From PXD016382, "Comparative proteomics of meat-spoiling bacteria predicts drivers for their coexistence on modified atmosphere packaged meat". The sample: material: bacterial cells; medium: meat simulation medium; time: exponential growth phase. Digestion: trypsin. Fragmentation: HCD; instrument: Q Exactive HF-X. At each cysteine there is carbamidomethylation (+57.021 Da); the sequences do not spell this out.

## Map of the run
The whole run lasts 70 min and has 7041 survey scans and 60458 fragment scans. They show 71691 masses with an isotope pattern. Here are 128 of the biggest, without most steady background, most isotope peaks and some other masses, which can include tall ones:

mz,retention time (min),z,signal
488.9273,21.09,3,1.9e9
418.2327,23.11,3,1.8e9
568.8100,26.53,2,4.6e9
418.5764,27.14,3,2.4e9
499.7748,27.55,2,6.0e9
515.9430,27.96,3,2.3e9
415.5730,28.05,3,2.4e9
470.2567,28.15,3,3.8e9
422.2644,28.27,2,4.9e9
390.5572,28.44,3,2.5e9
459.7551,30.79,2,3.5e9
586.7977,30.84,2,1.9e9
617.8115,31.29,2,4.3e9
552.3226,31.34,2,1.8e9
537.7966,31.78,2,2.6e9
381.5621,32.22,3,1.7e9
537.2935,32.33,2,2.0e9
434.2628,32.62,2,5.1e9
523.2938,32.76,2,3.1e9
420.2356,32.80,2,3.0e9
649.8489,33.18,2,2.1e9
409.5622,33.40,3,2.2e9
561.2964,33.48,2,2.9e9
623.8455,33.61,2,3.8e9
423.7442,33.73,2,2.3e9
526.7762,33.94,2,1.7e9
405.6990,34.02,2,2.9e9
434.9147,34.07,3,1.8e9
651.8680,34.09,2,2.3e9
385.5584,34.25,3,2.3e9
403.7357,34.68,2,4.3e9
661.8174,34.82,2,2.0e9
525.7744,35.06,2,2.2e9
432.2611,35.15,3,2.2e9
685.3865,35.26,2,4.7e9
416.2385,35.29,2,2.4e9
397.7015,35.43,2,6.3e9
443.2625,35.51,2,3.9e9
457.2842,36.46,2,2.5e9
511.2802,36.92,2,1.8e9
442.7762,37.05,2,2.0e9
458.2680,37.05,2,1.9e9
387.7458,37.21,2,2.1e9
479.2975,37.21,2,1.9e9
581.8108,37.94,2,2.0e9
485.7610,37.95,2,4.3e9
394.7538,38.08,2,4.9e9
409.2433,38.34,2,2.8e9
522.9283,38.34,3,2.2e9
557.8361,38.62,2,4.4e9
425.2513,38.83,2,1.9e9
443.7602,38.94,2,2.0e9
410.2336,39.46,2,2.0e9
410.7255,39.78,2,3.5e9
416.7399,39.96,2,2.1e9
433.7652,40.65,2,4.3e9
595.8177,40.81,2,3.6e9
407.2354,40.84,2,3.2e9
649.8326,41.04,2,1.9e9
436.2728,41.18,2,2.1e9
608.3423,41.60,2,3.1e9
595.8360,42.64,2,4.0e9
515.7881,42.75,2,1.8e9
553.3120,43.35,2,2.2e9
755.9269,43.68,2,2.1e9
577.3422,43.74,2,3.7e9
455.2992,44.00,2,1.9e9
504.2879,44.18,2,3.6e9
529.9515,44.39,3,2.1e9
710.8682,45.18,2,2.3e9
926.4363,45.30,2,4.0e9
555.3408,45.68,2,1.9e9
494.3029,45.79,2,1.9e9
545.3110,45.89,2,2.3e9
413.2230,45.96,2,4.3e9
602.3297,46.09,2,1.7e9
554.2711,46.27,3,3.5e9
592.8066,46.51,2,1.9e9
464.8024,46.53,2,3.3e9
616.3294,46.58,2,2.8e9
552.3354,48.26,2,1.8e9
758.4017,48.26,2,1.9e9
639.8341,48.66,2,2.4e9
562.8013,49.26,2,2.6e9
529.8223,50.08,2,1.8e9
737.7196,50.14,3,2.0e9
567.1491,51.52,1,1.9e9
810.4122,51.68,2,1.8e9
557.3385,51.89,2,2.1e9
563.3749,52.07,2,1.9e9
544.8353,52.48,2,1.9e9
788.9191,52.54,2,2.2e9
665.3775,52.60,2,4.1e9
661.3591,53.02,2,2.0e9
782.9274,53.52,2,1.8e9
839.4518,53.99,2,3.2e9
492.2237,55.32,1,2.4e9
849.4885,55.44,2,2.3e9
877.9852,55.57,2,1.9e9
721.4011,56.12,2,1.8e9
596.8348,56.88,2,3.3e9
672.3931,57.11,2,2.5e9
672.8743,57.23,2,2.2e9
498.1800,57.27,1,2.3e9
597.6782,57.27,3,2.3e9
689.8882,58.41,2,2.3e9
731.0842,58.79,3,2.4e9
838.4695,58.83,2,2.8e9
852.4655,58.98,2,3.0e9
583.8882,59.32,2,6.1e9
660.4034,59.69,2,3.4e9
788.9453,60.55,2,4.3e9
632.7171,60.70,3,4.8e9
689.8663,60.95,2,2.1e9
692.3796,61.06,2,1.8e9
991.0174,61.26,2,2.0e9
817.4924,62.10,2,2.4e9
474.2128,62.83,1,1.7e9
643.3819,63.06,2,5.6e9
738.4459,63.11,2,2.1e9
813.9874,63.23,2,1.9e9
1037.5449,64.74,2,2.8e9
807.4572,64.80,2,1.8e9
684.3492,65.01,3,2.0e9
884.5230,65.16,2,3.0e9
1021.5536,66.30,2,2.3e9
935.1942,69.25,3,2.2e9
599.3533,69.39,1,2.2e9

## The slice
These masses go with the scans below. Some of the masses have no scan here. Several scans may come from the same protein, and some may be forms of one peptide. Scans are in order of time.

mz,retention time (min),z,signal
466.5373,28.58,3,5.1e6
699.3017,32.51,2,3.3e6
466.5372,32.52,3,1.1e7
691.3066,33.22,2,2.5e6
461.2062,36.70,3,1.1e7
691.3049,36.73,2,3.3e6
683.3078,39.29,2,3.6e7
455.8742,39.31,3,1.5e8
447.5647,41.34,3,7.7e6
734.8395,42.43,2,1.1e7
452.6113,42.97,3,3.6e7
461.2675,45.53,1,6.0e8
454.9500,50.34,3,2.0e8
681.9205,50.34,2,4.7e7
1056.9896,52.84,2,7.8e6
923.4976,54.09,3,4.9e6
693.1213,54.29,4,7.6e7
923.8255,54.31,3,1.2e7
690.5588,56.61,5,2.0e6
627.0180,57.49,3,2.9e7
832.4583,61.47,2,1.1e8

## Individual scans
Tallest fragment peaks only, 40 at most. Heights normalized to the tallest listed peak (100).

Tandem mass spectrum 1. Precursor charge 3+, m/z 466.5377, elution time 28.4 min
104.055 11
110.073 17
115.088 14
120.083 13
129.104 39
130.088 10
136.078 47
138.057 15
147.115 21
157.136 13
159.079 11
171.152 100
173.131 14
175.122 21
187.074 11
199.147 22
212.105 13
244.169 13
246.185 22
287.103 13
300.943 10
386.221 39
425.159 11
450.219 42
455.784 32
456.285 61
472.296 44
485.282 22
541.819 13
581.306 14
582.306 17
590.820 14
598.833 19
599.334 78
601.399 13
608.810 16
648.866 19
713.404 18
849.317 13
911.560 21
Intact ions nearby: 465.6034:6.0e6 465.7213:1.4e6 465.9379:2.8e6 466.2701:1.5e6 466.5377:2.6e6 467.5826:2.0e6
Sequence: MM[Oxidation]HGFNDVQM[Oxidation]R [weak, 55%]; else M[Oxidation]MHGFNDVQM[Oxidation]R [very weak, 35%]
The fragments leave the site open.
Protein: Component of an iron-sulfur oxidase (lutB, A0A1D2KNF7)
Assignments (first sequence):
mz,ion
104.055,Imm-M
110.073,Imm-H
120.083,Imm-F
175.122,y1+
425.159,b7++
450.219,y3+
485.282,y4-CH4SO+
849.317,b7+

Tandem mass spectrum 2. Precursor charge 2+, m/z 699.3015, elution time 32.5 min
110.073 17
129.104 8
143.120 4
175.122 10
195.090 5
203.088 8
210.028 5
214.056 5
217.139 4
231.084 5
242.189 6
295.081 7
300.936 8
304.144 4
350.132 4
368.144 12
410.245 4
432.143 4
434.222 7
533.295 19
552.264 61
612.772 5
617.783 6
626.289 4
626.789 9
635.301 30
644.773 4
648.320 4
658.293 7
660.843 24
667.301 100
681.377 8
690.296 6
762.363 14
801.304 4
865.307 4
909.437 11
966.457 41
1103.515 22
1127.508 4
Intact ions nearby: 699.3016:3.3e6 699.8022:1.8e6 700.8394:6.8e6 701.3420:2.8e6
Sequence: M[Oxidation]M[Oxidation]HGFNDVQMR [very strong, 99%]
Protein: Component of an iron-sulfur oxidase (lutB, A0A1D2KNF7)
Assignments:
mz,ion
110.073,Imm-H
175.122,y1+
195.090,internal-HG
231.084,b2-CH4SO+
295.081,b2+
368.144,b3-CH4SO+
432.143,b3+
434.222,y3+
533.295,y4+
552.264,y9++
648.320,y5+
667.301,prec-CH4SO++
690.296,prec-H2O++
762.363,y6+
801.304,b7-CH4SO+
865.307,b7+
909.437,y7+
966.457,y8+
1103.515,y9+

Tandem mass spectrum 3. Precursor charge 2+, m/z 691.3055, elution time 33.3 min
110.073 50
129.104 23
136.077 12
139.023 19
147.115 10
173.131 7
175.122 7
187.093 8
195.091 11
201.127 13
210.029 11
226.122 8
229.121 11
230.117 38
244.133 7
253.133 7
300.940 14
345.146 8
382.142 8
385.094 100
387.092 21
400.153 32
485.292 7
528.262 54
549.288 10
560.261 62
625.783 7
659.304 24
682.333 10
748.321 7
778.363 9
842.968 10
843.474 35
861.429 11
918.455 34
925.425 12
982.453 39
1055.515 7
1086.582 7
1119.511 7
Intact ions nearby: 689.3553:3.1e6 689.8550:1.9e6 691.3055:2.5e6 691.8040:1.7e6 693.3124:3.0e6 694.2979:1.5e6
Sequence: MMHGFNDVQM[Oxidation]R [very strong, 99%]
Protein: Component of an iron-sulfur oxidase (lutB, A0A1D2KNF7)
Assignments:
mz,ion
110.073,Imm-H
175.122,y1+
382.142,b3-H2O+
400.153,b3+
485.292,y4-CH4SO+
528.262,y9-CH4SO++
549.288,y4+
560.261,y9++
625.783,y10++
659.304,prec-CH4SO++
778.363,y6+
861.429,y7-CH4SO+
918.455,y8-CH4SO+
925.425,y7+
982.453,y8+
1055.515,y9-CH4SO+
1119.511,y9+

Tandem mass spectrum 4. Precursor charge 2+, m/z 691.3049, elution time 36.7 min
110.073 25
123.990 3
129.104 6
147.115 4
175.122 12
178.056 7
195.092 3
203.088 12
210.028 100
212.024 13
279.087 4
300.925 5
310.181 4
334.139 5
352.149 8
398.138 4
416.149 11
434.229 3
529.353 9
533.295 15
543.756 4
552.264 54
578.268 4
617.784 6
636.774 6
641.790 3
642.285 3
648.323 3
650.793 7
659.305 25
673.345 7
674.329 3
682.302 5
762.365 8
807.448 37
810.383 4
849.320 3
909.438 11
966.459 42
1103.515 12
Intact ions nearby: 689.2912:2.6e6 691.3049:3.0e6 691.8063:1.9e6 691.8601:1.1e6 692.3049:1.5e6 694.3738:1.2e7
Compared with scan 2, the neutral mass is about 15.99 Da lighter. The peaks in common include that scan's y3+, y4+, y5+, y6+, y7+, y8+, y9+ and y9++. Moved by the same mass: that scan's b2+ to 279.087, b3+ to 416.149, b7+ to 849.320.
Sequence: M[Oxidation]MHGFNDVQMR [strong, 95%]
Protein: Component of an iron-sulfur oxidase (lutB, A0A1D2KNF7)
Assignments:
mz,ion
110.073,Imm-H
175.122,y1+
195.092,internal-HG
279.087,b2+
352.149,b3-CH4SO+
398.138,b3-H2O+
416.149,b3+
434.229,y3+
533.295,y4+
543.756,y9-NH3++
552.264,y9++
617.784,y10++
648.323,y5+
659.305,prec-CH4SO++
682.302,prec-H2O++
762.365,y6+
849.320,b7+
909.438,y7+
966.459,y8+
1103.515,y9+

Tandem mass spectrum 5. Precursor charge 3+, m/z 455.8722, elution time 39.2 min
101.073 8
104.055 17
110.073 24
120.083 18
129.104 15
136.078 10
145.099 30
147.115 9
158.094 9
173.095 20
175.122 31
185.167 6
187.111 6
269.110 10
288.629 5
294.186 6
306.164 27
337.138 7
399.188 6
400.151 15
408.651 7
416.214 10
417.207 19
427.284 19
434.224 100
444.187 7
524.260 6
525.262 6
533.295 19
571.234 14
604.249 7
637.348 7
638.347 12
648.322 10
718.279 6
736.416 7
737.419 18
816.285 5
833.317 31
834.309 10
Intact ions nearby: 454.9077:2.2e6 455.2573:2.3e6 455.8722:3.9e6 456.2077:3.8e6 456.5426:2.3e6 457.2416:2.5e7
Relative to scan 4, the neutral mass is about 16.00 Da lighter. Recurring here: that scan's y1+, y3+, y4+ and y5+. Shifted by that mass: that scan's b3+ to 400.151, b7+ to 833.317.
Sequence: MMHGFNDVQMR [very strong, 99%]
Protein: Component of an iron-sulfur oxidase (lutB, A0A1D2KNF7)
Assignments:
mz,ion
101.073,Imm-Q
104.055,Imm-M
110.073,Imm-H
120.083,Imm-F
158.094,y1-NH3+
175.122,y1+
269.110,internal-MH
306.164,y2+
400.151,b3+
408.651,b7-NH3++
416.214,y3-H2O+
434.224,y3+
533.295,y4+
604.249,b5+
648.322,y5+
816.285,b7-NH3+
833.317,b7+

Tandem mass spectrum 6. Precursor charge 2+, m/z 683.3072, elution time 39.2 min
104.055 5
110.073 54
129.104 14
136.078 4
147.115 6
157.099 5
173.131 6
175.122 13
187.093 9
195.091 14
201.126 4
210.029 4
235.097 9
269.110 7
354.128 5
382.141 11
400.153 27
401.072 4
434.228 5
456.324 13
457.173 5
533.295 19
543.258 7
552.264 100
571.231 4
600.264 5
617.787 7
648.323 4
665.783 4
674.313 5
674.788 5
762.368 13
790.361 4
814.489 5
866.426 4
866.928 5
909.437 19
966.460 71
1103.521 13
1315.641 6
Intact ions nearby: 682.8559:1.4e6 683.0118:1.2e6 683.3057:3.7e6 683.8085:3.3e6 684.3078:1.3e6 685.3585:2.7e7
The same neutral mass as scan 5, at another charge and at about the same time. Shared peaks include scan 5's b3+, y1+, y3+, y4+ and y5+.
Sequence: MMHGFNDVQMR [very strong, 99%]
Protein: Component of an iron-sulfur oxidase (lutB, A0A1D2KNF7)
Assignments:
mz,ion
104.055,Imm-M
110.073,Imm-H
175.122,y1+
195.091,internal-HG
235.097,a2+
269.110,internal-MH
382.141,b3-H2O+
400.153,b3+
434.228,y3+
457.173,b4+
533.295,y4+
543.258,y9-H2O++
552.264,y9++
617.787,y10++
648.323,y5+
674.788,prec-NH3++
762.368,y6+
909.437,y7+
966.460,y8+
1103.521,y9+

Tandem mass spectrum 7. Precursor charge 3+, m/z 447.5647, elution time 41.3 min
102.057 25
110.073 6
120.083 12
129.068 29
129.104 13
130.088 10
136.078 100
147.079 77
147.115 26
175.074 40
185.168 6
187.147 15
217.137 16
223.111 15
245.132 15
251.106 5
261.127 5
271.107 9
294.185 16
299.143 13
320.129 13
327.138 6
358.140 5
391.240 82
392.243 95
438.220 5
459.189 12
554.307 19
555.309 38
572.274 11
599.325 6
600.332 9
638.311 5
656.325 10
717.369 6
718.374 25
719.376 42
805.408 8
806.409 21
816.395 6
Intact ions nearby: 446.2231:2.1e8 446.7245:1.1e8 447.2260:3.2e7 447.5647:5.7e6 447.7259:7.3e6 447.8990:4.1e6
Sequence: VAHFGSGILTSHD [strong, 90%]
Protein: Component of an iron-sulfur oxidase (lutB, A0A1D2KNF7)
Assignments:
mz,ion
110.073,Imm-H
120.083,Imm-F
271.107,y2+
358.140,y3+
459.189,y4+
572.274,y5+
638.311,b7-H2O+
656.325,b7+

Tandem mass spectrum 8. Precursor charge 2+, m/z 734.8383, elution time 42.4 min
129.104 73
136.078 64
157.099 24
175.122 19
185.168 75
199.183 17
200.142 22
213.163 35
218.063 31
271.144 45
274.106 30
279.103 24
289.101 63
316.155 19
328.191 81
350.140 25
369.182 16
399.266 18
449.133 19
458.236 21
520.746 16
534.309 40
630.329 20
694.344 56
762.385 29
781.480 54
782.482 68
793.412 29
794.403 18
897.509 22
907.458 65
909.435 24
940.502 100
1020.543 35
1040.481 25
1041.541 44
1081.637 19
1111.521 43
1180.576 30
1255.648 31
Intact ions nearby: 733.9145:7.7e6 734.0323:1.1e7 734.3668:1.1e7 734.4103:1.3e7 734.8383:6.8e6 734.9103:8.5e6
Sequence: CGACLNVCPVYR [very strong, 99%]
Protein: Component of an iron-sulfur oxidase (lutB, A0A1D2KNF7)
Assignments:
mz,ion
136.078,Imm-Y
175.122,y1+
218.063,b2+
289.101,b3+
449.133,b4+
534.309,y4+
694.344,y5+
793.412,y6+
907.458,y7+
1020.543,y8+
1180.576,y9+

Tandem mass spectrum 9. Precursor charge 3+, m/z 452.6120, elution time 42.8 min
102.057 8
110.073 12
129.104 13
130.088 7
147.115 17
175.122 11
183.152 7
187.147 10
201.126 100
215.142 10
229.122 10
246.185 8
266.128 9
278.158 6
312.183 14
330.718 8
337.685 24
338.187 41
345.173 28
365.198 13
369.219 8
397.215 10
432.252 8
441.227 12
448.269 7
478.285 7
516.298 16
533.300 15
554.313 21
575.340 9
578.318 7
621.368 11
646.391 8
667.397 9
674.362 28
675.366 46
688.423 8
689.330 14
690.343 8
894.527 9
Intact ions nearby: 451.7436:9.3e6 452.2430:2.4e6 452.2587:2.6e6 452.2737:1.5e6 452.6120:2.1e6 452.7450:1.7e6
Sequence: IPLHNLLIEHR picked at isotope +1 [very strong, 99%]
Protein: Component of an iron-sulfur oxidase (lutB, A0A1D2KNF7)
Assignments:
mz,ion
102.057,Imm-E
110.073,Imm-H
175.122,y1+
183.152,a2+
312.183,y2+
365.198,internal-LHN
441.227,y3+
478.285,internal-LHNL
516.298,y8++
554.313,y4+
575.340,b5+
621.368,y10++
667.397,y5+
688.423,b6+
894.527,y7+

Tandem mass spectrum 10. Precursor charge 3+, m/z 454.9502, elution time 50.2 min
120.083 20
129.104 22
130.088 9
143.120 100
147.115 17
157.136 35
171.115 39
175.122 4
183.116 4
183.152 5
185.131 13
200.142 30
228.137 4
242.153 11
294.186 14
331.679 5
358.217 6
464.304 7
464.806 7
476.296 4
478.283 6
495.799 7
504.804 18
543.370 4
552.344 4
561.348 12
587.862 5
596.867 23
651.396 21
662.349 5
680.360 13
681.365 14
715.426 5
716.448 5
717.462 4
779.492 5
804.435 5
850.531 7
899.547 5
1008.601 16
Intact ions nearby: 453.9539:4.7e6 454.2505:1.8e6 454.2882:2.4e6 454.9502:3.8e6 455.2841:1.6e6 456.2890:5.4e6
Sequence: AVALGTAKPFLFK [very strong, 99%]
Protein: Component of an iron-sulfur oxidase (lutB, A0A1D2KNF7)
Assignments:
mz,ion
120.083,Imm-F
129.104,y1-H2O+
130.088,y1-NH3+
143.120,a2+
147.115,y1+
157.136,internal-AL-CO
171.115,b2+
185.131,internal-AL
200.142,internal-AK
242.153,b3+
294.186,y2+
358.217,internal-PFL
476.296,y8++
495.799,y9-H2O++
504.804,y9++
552.344,y10-H2O++
561.348,y10++
587.862,y11-H2O++
596.867,y11++
651.396,y5+
779.492,y6+
850.531,y7+
1008.601,y9+

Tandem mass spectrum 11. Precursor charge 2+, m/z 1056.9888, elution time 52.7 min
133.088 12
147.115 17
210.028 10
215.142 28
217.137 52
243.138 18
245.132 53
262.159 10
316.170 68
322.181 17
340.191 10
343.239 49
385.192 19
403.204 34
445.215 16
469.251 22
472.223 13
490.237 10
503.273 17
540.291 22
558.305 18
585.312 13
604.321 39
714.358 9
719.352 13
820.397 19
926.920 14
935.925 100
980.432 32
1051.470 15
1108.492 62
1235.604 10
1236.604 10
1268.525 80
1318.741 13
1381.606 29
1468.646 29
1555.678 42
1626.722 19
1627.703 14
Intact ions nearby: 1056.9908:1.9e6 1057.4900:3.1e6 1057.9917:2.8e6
Sequence: ELPFASSLCGACTDTCPVK [very strong, 99%]
Protein: Component of an iron-sulfur oxidase (lutB, A0A1D2KNF7)
Assignments:
mz,ion
147.115,y1+
215.142,a2+
217.137,internal-PF-CO
243.138,b2+
245.132,internal-PF
316.170,internal-PFA
322.181,b3-H2O+
340.191,b3+
343.239,y3+
403.204,internal-PFAS
469.251,b4-H2O+
490.237,internal-PFASS
503.273,y4+
540.291,b5-H2O+
558.305,b5+
604.321,y5+
714.358,b7-H2O+
719.352,y6+
820.397,y7+
926.920,y17-H2O++
935.925,y17++
980.432,y8+
1051.470,y9+
1108.492,y10+
1268.525,y11+
1381.606,y12+
1468.646,y13+
1555.678,y14+
1626.722,y15+

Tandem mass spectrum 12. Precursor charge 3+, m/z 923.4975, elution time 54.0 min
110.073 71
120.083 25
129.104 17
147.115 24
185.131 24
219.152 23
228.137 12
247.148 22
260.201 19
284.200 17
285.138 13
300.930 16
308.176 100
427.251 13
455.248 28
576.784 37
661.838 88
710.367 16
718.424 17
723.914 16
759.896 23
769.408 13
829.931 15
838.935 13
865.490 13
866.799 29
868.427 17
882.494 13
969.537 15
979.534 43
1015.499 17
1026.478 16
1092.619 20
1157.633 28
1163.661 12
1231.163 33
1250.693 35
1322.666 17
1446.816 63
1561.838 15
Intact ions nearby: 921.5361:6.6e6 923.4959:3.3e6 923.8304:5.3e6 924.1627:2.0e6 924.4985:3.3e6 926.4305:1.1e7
Sequence: VAHFGSGILTSHDPVSAINFSTNGVIK [very strong, 99%]
Protein: Component of an iron-sulfur oxidase (lutB, A0A1D2KNF7)
Assignments:
mz,ion
110.073,Imm-H
120.083,Imm-F
129.104,y1-H2O+
147.115,y1+
185.131,internal-AI
228.137,internal-IN
260.201,y2+
284.200,internal-GIL
285.138,internal-HF
308.176,b3+
427.251,a4+
455.248,b4+
661.838,b13++
710.367,b14++
718.424,y7+
723.914,y14++
759.896,b15++
769.408,b8+
829.931,b17-H2O++
838.935,b17++
865.490,y8+
866.799,y25+++
882.494,b9+
979.534,y9+
1092.619,y10+
1157.633,y23++
1163.661,y11+
1231.163,y24++
1250.693,y12+
1322.666,b13+
1446.816,y14+
1561.838,y15+

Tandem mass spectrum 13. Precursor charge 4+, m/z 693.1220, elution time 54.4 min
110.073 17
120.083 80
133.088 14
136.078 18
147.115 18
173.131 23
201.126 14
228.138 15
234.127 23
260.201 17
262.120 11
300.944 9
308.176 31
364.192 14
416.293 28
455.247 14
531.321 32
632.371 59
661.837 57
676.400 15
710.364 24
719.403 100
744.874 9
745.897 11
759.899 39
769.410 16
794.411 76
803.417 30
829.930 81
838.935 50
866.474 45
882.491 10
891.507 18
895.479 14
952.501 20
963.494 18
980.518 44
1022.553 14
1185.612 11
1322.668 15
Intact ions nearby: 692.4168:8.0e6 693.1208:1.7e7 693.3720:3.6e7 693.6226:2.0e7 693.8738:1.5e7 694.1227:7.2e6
Compared with scan 12, this peptide measures about 0.99 Da heavier. Recurring here: that scan's b9+, b13+, b13++, b14++, b15++, b17++, y1+ and y2+. Shifted by that mass: scan 12's y7+ to 719.403, y8+ to 866.474, y9+ to 980.518.
Sequence: VAHFGSGILTSHDPVSAINFSTN[Deamidated]GVIK [very strong, 99%]
Protein: Component of an iron-sulfur oxidase (lutB, A0A1D2KNF7)
Assignments:
mz,ion
110.073,Imm-H
120.083,Imm-F
147.115,y1+
228.138,internal-IN
234.127,internal-NF-CO
260.201,y2+
262.120,internal-NF
308.176,b3+
416.293,y4+
455.247,b4+
531.321,y5+
632.371,y6+
661.837,b13++
710.364,b14++
719.403,y7+
759.899,b15++
769.410,b8+
794.411,b16-H2O++
803.417,b16++
829.930,b17-H2O++
838.935,b17++
866.474,y8+
882.491,b9+
895.479,b18++
952.501,b19++
963.494,y9-NH3+
980.518,y9+
1322.668,b13+

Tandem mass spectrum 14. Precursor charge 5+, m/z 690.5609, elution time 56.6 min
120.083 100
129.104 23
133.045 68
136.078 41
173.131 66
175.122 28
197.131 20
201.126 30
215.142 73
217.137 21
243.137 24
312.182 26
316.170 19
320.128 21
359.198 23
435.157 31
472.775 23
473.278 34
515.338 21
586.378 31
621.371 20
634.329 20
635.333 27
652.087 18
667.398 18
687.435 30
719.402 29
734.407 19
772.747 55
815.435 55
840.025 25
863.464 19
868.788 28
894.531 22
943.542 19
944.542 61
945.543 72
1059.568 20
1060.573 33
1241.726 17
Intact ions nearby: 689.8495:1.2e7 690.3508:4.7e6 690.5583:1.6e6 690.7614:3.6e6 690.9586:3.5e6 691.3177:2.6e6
Sequence: ELPFASSLCGACTDTCPVKIPLHNLLIEHR [strong, 90%]
Protein: Component of an iron-sulfur oxidase (lutB, A0A1D2KNF7)
Assignments:
mz,ion
120.083,Imm-F
133.045,Imm-C(cam)
175.122,y1+
215.142,a2+
243.137,b2+
312.182,y2+
316.170,internal-PFA
621.371,y10++
667.398,y5+
719.402,y18+++
772.747,y19+++
815.435,y21+++
840.025,y14++
894.531,y7+
1241.726,y10+
Likely interfering peptide: DGFDPIVGFAPDK/2 at m/z 689.35, with b3+ 320.128, y3+ 359.198, b4+ 435.157, y6+ 634.329, y9+ 943.542

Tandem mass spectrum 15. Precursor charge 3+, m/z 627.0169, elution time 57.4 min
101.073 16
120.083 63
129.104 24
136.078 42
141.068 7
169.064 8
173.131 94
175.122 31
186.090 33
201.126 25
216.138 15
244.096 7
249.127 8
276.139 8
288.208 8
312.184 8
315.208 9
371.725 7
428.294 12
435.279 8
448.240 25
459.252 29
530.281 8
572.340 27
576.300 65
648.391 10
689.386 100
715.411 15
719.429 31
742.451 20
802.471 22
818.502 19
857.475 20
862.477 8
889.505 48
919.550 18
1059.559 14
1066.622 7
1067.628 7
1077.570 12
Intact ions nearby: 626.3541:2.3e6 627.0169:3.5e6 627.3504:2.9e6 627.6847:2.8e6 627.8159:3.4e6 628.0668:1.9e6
Sequence: SKVLGTEFQSILQCIR [very strong, 99%]
Protein: Component of an iron-sulfur oxidase (lutB, A0A1D2KNF7)
Assignments:
mz,ion
101.073,Imm-Q
120.083,Imm-F
173.131,internal-SI-CO
175.122,y1+
201.126,internal-SI
216.138,b2+
276.139,internal-FQ
288.208,y2+
315.208,b3+
428.294,b4+
448.240,y3+
530.281,b10-H2O++
576.300,y4+
689.386,y5+
715.411,b7+
802.471,y6+
862.477,b8+
889.505,y7+
1059.559,b10-H2O+
1077.570,b10+
Likely interfering peptide: ANFTVANVFLR/2 at m/z 626.36, with b2+ 186.090, y3+ 435.279, y5+ 648.391, y6+ 719.429, y7+ 818.502, y8+ 919.550, y9+ 1066.622

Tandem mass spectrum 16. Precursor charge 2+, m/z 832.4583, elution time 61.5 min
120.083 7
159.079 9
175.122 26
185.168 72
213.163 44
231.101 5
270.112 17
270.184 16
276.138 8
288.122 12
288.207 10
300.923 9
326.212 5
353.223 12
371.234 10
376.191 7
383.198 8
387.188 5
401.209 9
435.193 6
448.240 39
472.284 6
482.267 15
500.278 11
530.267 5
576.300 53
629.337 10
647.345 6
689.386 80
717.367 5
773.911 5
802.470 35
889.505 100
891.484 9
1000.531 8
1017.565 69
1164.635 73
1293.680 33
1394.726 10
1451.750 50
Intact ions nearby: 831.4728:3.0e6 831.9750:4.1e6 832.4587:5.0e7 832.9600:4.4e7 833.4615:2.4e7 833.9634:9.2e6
Compared with scan 15, this peptide measures about 215.13 Da lighter. The peaks in common include scan 15's y1+, y2+, y3+, y4+, y5+, y6+ and y7+. Shifted by that mass: that scan's b4+ to 213.163 (b2+ here), b7+ to 500.278 (b5+ here), b8+ to 647.345 (b6+ here).
Sequence: VLGTEFQSILQCIR [very strong, 99%]
Protein: Component of an iron-sulfur oxidase (lutB, A0A1D2KNF7)
Assignments:
mz,ion
120.083,Imm-F
159.079,internal-GT
175.122,y1+
185.168,a2+
213.163,b2+
231.101,internal-TE
270.112,internal-GTE-H2O
270.184,b3+
276.138,internal-FQ
288.122,internal-GTE
288.207,y2+
353.223,b4-H2O+
371.234,b4+
401.209,internal-LGTE
435.193,internal-GTEF
448.240,y3+
472.284,a5+
482.267,b5-H2O+
500.278,b5+
576.300,y4+
629.337,b6-H2O+
647.345,b6+
689.386,y5+
717.367,y12-H2O++
773.911,y13-H2O++
802.470,y6+
889.505,y7+
1000.531,y8-NH3+
1017.565,y8+
1164.635,y9+
1293.680,y10+
1394.726,y11+
1451.750,y12+

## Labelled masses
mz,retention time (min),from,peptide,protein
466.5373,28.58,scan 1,MM[Oxidation]HGFNDVQM[Oxidation]R (site uncertain),lutB
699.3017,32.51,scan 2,M[Oxidation]M[Oxidation]HGFNDVQMR,lutB
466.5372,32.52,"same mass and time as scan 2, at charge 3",M[Oxidation]M[Oxidation]HGFNDVQMR,lutB
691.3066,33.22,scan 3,MMHGFNDVQM[Oxidation]R,lutB
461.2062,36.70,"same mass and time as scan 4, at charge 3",M[Oxidation]MHGFNDVQMR,lutB
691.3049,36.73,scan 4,M[Oxidation]MHGFNDVQMR,lutB
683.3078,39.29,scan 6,MMHGFNDVQMR,lutB
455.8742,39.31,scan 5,MMHGFNDVQMR,lutB
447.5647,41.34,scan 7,VAHFGSGILTSHD,lutB
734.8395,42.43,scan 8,CGACLNVCPVYR,lutB
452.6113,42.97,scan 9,IPLHNLLIEHR picked at isotope +1,lutB
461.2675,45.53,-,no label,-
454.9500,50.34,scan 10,AVALGTAKPFLFK,lutB
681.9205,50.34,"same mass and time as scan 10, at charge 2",AVALGTAKPFLFK,lutB
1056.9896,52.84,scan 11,ELPFASSLCGACTDTCPVK,lutB
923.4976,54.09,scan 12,VAHFGSGILTSHDPVSAINFSTNGVIK,lutB
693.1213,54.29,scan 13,VAHFGSGILTSHDPVSAINFSTN[Deamidated]GVIK,lutB
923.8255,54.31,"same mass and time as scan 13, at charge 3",VAHFGSGILTSHDPVSAINFSTN[Deamidated]GVIK,lutB
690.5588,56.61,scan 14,ELPFASSLCGACTDTCPVKIPLHNLLIEHR,lutB
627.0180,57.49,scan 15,SKVLGTEFQSILQCIR,lutB
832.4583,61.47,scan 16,VLGTEFQSILQCIR,lutB

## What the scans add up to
- Scans 1, 2, 3, 4, 5, 6, 7, 8, 9, 10, 11, 12, 13, 14, 15 and 16: 10 peptides of Component of an iron-sulfur oxidase (lutB, A0A1D2KNF7). These scans cover residues 300-327, 358-387, 396-419 and 424-450 of its 494 residues.